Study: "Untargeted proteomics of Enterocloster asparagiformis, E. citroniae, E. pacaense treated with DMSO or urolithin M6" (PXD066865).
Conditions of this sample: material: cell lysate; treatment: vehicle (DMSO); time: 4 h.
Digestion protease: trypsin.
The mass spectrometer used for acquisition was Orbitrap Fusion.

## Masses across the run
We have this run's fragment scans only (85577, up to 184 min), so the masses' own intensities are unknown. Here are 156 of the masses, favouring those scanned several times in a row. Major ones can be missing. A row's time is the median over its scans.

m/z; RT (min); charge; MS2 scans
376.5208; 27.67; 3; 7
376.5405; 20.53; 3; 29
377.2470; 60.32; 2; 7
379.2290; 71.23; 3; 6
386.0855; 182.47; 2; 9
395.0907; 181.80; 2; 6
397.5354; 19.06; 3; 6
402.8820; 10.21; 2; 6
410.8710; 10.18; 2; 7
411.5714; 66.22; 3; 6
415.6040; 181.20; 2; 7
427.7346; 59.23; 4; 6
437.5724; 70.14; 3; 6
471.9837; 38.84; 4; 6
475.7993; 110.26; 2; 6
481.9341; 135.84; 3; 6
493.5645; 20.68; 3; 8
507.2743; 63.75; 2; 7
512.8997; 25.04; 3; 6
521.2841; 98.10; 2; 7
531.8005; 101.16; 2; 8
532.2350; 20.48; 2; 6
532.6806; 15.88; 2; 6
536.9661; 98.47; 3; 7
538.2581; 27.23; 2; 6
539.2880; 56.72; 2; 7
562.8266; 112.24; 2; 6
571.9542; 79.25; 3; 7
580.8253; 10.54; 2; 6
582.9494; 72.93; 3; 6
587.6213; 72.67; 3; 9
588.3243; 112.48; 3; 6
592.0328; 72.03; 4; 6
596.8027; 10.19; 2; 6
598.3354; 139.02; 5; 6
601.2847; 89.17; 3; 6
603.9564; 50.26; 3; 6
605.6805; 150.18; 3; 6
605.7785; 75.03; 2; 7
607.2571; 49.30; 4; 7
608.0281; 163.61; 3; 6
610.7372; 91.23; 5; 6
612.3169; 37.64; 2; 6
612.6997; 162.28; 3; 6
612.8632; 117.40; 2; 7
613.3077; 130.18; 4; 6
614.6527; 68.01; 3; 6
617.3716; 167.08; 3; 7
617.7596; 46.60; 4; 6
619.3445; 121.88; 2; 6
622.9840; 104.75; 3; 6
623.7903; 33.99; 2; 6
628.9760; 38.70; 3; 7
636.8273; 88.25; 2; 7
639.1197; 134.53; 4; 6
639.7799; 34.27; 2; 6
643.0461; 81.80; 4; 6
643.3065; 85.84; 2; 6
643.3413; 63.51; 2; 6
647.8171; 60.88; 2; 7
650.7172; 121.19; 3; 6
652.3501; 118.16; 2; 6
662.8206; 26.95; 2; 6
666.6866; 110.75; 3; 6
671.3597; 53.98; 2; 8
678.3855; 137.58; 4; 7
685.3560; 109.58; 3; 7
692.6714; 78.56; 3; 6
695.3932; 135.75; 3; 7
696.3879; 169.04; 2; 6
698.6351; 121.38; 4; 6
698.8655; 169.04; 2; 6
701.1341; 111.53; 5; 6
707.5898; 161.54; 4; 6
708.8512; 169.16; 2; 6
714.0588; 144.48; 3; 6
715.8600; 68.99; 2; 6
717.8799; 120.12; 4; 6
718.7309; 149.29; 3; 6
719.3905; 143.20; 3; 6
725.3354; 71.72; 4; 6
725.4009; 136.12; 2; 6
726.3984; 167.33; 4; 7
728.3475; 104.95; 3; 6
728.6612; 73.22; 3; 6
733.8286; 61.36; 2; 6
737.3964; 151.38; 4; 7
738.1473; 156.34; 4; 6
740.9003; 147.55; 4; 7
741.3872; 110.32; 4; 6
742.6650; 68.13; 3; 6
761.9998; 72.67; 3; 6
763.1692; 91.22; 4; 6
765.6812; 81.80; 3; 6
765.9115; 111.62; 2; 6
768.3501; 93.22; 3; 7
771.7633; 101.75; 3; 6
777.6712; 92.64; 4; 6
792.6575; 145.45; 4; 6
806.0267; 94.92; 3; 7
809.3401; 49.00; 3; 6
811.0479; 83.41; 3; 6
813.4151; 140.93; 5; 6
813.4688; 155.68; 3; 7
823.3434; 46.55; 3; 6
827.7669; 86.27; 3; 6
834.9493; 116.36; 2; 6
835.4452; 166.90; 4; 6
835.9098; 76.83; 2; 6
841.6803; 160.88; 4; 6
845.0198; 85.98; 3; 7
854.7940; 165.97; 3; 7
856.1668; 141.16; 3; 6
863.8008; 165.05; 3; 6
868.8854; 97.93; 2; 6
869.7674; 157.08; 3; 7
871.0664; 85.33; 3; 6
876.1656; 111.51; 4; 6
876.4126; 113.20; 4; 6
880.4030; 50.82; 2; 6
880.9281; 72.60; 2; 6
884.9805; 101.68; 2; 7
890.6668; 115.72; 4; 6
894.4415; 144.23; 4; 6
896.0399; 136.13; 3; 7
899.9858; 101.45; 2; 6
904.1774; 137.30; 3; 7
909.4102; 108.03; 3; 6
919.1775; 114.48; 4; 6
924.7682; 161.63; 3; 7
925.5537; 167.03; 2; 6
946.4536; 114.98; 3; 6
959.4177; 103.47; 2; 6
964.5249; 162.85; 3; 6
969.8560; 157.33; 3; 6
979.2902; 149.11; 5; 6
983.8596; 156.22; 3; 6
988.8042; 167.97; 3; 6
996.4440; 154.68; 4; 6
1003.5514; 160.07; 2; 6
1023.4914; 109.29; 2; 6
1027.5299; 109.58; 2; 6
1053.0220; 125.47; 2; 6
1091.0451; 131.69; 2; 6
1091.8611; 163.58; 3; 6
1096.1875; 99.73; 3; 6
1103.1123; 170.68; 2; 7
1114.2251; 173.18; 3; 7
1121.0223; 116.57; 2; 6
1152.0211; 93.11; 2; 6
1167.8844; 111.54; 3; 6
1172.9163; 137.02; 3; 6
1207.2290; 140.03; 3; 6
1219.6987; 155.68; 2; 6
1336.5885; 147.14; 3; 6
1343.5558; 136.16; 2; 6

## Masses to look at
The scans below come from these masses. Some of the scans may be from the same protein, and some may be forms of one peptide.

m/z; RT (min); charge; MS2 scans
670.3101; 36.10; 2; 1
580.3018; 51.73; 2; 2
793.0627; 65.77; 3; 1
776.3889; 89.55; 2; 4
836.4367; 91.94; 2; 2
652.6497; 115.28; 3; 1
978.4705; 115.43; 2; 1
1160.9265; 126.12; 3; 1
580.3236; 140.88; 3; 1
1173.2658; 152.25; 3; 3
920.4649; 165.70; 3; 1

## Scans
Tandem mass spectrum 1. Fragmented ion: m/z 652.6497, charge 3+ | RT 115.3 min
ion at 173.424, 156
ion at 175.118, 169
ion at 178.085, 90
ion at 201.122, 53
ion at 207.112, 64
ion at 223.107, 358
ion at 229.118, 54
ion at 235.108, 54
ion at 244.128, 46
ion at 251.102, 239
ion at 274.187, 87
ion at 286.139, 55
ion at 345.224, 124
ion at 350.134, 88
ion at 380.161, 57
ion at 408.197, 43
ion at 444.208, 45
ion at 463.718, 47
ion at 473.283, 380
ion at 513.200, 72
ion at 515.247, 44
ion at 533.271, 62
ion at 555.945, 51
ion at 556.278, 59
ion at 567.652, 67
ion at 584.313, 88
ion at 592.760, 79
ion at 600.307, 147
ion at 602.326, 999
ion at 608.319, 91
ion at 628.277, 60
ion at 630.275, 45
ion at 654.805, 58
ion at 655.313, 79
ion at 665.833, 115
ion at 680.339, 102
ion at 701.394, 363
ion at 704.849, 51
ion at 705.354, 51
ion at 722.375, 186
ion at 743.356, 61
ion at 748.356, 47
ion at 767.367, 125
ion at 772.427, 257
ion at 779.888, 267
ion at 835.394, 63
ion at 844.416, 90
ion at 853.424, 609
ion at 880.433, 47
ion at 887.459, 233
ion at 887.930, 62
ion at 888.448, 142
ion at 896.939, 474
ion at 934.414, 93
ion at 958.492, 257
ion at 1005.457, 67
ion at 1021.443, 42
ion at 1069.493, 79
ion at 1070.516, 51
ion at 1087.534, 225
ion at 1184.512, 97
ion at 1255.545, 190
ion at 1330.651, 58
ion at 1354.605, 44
Sequences that fit:
- YSFDLDKEADAVEQAVR [99%]
What each peak is: y1 (175.12); int DL-CO (201.12); int SF-CO (207.11); a2 (223.11); int DL (229.12); int SF (235.11); int DK (244.13); b2 (251.10); y2 (274.19); int DAV (286.14); y3 (345.22); int SFD (350.13); b3-H2O (380.16); int DKEA (444.21); y4 (473.28); b4 (513.20); y5-H2O (584.31); b10²⁺ (592.76); y5 (602.33); y11²⁺ (608.32); b11²⁺ (628.28); y12²⁺ (665.83); y6 (701.39); y13²⁺ (722.38); y7 (772.43); y14²⁺ (779.89); y15-H2O²⁺ (844.42); y15²⁺ (853.42); y8 (887.46); y16-H2O²⁺ (887.93); y16²⁺ (896.94); y9 (958.49); b9 (1069.49); y10-NH3 (1070.52); y10 (1087.53); b10 (1184.51); b11 (1255.55); y12 (1330.65); b12 (1354.61)

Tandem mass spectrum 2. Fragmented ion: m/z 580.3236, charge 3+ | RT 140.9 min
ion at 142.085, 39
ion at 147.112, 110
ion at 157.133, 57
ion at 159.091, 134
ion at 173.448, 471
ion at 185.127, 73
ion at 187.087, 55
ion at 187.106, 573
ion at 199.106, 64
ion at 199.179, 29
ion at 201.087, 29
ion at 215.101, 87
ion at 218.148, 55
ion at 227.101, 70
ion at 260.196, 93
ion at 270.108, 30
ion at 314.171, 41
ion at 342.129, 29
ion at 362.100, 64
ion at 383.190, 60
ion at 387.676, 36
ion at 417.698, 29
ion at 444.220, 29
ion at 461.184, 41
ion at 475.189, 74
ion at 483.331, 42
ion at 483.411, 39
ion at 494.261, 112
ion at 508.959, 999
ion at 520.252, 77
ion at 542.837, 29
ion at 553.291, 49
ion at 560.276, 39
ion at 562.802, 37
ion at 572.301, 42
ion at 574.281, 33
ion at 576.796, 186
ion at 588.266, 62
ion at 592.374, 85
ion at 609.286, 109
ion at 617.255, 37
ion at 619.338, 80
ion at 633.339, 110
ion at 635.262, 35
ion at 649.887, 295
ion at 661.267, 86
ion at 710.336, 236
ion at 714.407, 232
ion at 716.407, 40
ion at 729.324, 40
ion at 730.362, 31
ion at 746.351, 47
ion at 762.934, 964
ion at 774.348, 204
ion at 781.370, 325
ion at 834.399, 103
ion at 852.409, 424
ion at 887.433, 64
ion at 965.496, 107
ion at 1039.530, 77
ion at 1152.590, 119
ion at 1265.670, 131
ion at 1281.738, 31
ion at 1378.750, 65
Sequences that fit:
- DVPEDVAERLELLIK [95%]
What each peak is: y1 (147.11); a2 (187.11); b2 (215.10); y2 (260.20); int PED (342.13); y13³⁺ (508.96); y9²⁺ (542.84); y10²⁺ (592.37); y11²⁺ (649.89); y12²⁺ (714.41); y13²⁺ (762.93); y11-NH3 (1281.74)

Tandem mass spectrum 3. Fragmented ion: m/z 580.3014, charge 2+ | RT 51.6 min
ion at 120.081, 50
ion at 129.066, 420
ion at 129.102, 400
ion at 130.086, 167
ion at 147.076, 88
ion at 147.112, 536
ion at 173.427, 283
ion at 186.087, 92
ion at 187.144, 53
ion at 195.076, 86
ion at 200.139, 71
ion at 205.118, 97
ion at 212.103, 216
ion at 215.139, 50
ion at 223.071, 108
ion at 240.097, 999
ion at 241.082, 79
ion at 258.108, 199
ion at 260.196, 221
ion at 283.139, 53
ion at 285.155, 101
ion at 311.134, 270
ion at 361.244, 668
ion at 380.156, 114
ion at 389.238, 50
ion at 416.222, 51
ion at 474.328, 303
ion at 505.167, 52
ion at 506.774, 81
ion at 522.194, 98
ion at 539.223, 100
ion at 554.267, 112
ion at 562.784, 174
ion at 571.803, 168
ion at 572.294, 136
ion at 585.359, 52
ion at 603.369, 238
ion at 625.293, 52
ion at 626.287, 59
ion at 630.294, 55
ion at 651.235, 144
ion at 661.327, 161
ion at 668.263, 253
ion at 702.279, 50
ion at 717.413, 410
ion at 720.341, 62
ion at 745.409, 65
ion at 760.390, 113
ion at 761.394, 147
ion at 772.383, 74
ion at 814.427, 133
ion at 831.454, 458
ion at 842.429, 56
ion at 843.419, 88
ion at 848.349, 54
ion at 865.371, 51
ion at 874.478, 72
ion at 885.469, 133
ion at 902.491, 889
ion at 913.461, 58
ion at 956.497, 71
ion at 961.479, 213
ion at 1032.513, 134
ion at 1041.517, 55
Sequences that fit:
- EQANNEITIK [99%]
What each peak is: y1-H2O (129.10); y1-NH3 (130.09); y1 (147.11); int AN (186.09); int IT-CO (187.14); int IT (215.14); b2-H2O (240.10); b2-NH3 (241.08); b2 (258.11); y2 (260.20); b3-H2O (311.13); y3 (361.24); y4 (474.33); y9-H2O²⁺ (506.77); b5-H2O (539.22); y5-H2O (585.36); y5 (603.37); b6-H2O (668.26); y6 (717.41); y7-NH3 (814.43); y7 (831.45); y8-NH3 (885.47); y8 (902.49)

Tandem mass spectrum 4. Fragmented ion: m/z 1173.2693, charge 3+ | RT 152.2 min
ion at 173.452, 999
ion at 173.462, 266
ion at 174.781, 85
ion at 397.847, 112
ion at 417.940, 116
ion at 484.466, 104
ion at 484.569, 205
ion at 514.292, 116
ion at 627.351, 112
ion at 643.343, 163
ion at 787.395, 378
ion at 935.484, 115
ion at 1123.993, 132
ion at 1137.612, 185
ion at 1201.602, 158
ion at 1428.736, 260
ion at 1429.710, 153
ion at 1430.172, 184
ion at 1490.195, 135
Sequences that fit: unidentified

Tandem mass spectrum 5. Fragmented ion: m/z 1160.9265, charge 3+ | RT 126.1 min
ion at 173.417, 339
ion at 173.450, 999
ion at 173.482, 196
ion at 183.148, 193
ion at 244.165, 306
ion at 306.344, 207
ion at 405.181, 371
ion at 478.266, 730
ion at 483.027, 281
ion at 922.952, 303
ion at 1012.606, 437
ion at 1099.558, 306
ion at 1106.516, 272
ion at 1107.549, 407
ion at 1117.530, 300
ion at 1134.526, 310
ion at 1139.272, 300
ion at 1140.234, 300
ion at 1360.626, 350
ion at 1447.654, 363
Sequences that fit: no reliable match

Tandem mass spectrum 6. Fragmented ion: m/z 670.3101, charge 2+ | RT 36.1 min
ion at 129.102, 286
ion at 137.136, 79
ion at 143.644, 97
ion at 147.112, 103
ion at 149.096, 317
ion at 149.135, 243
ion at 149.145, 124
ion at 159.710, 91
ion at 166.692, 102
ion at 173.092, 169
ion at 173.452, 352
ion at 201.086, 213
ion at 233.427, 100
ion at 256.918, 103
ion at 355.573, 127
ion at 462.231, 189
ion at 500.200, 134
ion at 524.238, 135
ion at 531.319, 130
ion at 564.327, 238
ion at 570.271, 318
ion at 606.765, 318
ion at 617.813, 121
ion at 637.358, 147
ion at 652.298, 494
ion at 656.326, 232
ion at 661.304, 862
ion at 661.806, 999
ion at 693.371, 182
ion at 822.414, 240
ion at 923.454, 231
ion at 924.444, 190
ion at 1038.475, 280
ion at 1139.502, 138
Sequences that fit:
- EATDTEEFRNK [99%]
What each peak is: y1-H2O (129.10); y1 (147.11); a2 (173.09); b2 (201.09); y7²⁺ (462.23); b5-H2O (500.20); y4 (564.33); y9²⁺ (570.27); p-H2O²⁺ (661.30); p-NH3²⁺ (661.81); y5 (693.37); y6 (822.41); y7 (923.45); y8 (1038.48)

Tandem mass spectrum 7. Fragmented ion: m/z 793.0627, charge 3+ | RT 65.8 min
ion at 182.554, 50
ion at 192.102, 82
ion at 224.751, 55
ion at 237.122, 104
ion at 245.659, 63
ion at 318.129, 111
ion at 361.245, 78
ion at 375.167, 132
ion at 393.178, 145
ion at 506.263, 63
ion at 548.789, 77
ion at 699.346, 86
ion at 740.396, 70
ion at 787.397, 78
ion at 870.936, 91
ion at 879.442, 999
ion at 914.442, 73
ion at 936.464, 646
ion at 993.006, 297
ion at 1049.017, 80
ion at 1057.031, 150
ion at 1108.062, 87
Sequences that fit:
- YTQLNPNSGSREQANNEITIK [90%]
What each peak is: a2 (237.12); y3 (361.25); b3-H2O (375.17); b3 (393.18); b4 (506.26); b6-H2O (699.35); p-NH3³⁺ (787.40); y16-NH3²⁺ (870.94); y16²⁺ (879.44); y17²⁺ (936.46); y18²⁺ (993.01); y19²⁺ (1057.03)

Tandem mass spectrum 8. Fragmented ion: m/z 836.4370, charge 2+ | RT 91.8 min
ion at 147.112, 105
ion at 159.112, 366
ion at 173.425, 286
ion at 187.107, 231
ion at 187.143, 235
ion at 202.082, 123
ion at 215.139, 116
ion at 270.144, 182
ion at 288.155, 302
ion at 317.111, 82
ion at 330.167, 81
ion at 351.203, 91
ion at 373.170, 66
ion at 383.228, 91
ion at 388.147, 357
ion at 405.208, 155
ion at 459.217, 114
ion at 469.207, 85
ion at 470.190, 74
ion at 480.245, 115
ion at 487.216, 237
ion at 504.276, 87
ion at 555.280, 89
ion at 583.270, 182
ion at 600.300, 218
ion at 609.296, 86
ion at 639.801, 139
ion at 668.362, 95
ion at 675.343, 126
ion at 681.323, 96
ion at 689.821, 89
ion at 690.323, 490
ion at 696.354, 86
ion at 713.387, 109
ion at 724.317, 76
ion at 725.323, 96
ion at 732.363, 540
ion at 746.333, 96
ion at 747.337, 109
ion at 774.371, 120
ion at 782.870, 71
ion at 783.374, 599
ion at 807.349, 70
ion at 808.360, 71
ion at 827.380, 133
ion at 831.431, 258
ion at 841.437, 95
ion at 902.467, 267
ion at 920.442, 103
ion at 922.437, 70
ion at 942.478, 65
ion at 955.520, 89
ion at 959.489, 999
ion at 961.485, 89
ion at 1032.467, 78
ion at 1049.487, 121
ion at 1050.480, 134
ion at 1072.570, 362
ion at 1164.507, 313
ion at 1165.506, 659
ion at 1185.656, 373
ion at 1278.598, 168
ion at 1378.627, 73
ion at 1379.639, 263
Sequences that fit:
- NSDAVLLGAVGGNVGNSK [99%]
What each peak is: y1 (147.11); b2 (202.08); b3 (317.11); int SDAV (373.17); b4 (388.15); y4 (405.21); a5 (459.22); b5-H2O (469.21); b5-NH3 (470.19); y11²⁺ (480.25); b5 (487.22); y5 (504.28); b6-NH3 (583.27); b6 (600.30); y7 (675.34); b7-NH3 (696.35); b7 (713.39); y8 (732.36); y9 (831.43); b9 (841.44); y10 (902.47); y11 (959.49); y12 (1072.57); y13 (1185.66)

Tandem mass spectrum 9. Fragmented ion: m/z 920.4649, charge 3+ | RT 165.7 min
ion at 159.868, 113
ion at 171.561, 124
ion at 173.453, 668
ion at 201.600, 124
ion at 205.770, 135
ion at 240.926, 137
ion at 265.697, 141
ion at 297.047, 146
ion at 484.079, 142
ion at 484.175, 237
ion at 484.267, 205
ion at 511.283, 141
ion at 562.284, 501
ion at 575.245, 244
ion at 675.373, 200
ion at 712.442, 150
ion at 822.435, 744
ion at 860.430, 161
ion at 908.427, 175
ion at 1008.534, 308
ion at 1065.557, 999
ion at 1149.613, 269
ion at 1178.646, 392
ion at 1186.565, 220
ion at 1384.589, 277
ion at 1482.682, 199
Sequences that fit:
- AAPDGYTIAGTSVYDVLGSVFLGGDSVK [90%]
What each peak is: y6 (562.28); b6 (575.25); y7 (675.37); y8 (822.44); b9 (860.43); y10 (1008.53); y11 (1065.56); y12 (1178.65); b13-H2O (1186.57); b15 (1482.68)

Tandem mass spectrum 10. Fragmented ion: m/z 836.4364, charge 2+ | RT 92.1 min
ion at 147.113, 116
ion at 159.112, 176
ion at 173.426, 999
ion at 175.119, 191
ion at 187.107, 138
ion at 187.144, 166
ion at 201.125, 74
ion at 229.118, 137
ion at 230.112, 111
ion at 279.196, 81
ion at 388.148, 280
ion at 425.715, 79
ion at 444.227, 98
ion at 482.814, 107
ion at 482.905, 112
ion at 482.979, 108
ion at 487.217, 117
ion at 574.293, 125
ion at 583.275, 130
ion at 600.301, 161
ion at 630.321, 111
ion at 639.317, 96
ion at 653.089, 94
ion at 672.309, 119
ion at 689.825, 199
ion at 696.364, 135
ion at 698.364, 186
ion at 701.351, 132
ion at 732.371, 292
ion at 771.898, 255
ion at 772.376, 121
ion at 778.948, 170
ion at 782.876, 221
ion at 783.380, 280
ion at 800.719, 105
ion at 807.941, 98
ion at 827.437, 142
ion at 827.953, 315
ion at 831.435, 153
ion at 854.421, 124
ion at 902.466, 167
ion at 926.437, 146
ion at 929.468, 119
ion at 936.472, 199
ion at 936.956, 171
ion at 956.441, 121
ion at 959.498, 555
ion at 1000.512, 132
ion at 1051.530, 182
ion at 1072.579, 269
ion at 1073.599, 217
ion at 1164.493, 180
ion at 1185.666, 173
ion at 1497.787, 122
Same precursor as scan 8 and at about the same time. Recurring here: scan 8's b6, y1, y8, y9, y10, y11, y12 and y13.
Sequences that fit:
- NSDAVLLGAVGGNVGNSK [90%]
What each peak is: y1 (147.11); b4 (388.15); b5 (487.22); b6-NH3 (583.28); b6 (600.30); b7-NH3 (696.36); y8 (732.37); p-H2O²⁺ (827.44); y9 (831.44); y10 (902.47); y11 (959.50); y12 (1072.58); y13 (1185.67)

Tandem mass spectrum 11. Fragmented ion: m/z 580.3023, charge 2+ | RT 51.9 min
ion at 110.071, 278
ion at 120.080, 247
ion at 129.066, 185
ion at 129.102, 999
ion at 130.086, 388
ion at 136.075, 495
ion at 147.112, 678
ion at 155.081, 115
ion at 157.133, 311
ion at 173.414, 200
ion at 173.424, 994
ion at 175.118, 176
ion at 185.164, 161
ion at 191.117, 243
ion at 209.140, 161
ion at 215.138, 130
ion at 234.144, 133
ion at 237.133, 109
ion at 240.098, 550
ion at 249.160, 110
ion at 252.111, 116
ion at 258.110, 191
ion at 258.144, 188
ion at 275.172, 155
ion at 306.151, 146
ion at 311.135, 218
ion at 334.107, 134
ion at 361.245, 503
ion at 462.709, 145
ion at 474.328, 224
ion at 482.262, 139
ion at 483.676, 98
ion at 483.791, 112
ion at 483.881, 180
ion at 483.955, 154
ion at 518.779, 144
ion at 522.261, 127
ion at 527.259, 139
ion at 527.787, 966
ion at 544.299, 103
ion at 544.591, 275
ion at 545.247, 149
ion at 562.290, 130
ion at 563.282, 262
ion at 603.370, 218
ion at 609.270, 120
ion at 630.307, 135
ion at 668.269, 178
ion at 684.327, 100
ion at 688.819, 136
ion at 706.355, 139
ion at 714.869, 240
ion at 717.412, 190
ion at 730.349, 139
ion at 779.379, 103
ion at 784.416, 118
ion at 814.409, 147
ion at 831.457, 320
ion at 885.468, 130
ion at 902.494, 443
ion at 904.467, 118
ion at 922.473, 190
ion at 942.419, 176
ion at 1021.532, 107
Same precursor as scan 3 and at about the same time. Recurring here: that scan's b2, y1, y3, y4, y5, y6, y7 and y8.
Sequences that fit:
- EQANNEITIK [99%]
What each peak is: y1-H2O (129.10); y1-NH3 (130.09); y1 (147.11); b2-H2O (240.10); b2 (258.11); b3-H2O (311.14); y3 (361.25); y4 (474.33); y5 (603.37); b6-H2O (668.27); y6 (717.41); y7 (831.46); y8-NH3 (885.47); y8 (902.49)

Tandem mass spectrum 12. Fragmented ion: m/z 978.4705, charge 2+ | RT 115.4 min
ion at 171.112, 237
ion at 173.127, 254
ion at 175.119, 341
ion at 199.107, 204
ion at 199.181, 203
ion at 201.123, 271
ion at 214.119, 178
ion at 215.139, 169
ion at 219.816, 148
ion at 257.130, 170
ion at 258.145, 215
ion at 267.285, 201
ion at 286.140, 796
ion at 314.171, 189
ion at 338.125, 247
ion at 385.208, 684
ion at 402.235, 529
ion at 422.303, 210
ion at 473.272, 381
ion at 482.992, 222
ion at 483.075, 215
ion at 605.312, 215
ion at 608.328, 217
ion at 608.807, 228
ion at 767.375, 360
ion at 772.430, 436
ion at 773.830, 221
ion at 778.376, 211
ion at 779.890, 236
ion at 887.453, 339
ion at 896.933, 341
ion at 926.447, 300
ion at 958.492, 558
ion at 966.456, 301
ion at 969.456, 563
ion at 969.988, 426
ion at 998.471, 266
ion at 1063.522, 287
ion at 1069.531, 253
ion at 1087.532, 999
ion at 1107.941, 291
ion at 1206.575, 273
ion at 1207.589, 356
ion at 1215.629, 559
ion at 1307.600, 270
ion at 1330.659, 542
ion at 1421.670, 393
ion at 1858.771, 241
The same neutral mass as scan 1, at another charge and at about the same time. The peaks in common include that scan's y1, y7, y8, y9, y10, y12, y14²⁺ and y16²⁺.
Sequences that fit:
- YSFDLDKEADAVEQAVR [99%]
What each peak is: y1 (175.12); int DAV (286.14); y7 (772.43); y14²⁺ (779.89); y8 (887.45); y16²⁺ (896.93); y9 (958.49); p-H2O²⁺ (969.46); y10-H2O (1069.53); y10 (1087.53); y11 (1215.63); y12 (1330.66)

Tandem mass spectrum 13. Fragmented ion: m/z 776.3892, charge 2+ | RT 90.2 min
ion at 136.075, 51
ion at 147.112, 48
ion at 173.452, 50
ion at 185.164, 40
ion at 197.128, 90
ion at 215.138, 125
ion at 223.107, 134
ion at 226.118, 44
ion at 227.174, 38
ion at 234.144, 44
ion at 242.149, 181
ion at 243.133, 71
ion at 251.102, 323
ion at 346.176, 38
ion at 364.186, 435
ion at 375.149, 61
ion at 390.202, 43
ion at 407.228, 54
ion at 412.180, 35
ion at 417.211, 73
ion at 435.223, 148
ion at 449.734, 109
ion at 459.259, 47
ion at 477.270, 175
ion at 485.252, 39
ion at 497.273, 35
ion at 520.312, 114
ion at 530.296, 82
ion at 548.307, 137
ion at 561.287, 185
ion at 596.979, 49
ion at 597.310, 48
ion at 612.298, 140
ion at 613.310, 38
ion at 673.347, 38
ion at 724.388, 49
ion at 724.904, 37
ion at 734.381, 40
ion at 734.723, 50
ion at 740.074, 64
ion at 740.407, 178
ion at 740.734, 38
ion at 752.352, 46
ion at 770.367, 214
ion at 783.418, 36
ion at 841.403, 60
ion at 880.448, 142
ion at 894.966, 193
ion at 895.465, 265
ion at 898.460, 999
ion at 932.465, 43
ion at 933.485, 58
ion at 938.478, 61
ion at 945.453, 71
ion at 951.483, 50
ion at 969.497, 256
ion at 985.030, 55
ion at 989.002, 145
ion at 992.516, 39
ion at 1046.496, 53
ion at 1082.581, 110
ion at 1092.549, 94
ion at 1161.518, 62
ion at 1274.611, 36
Sequences that fit: none found

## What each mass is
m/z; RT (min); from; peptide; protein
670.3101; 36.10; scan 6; EATDTEEFRNK; Tripartite-type tricarboxylate transporter receptor subunit TctC (A0ABV2G5S3)
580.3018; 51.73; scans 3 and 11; EQANNEITIK; Stage 0 sporulation protein A homolog (C0DAT9)
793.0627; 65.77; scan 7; YTQLNPNSGSREQANNEITIK; Stage 0 sporulation protein A homolog (C0DAT9)
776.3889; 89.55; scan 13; unlabelled; -
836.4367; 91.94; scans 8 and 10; NSDAVLLGAVGGNVGNSK; leuB
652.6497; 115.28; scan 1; YSFDLDKEADAVEQAVR; leuB
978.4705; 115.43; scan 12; YSFDLDKEADAVEQAVR; leuB
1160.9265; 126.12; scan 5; unlabelled; -
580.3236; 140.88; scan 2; DVPEDVAERLELLIK; Tripartite-type tricarboxylate transporter receptor subunit TctC (A0ABV2G5S3)
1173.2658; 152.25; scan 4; unlabelled; -
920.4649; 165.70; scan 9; AAPDGYTIAGTSVYDVLGSVFLGGDSVK; Tripartite-type tricarboxylate transporter receptor subunit TctC (A0ABV2G5S3)

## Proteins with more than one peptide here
- Scans 1, 8, 10 and 12: 2 peptides of 3-isopropylmalate dehydrogenase (leuB, C0CZM4, [Clostridium] asparagiforme). These scans cover residues 67-84 and 313-329 of its 363 residues.
- Scans 2, 6 and 9: 3 peptides of Tripartite-type tricarboxylate transporter receptor subunit TctC (ABID13_005305, A0ABV2G5S3, Enterocloster citroniae). These scans cover residues 116-143 and 290-315 of its 356 residues.
- Scans 3, 7 and 11: 2 peptides of Stage 0 sporulation protein A homolog (CLOSTASPAR_06394, C0DAT9, [Clostridium] asparagiforme). These scans cover residues 121-141 of its 234 residues.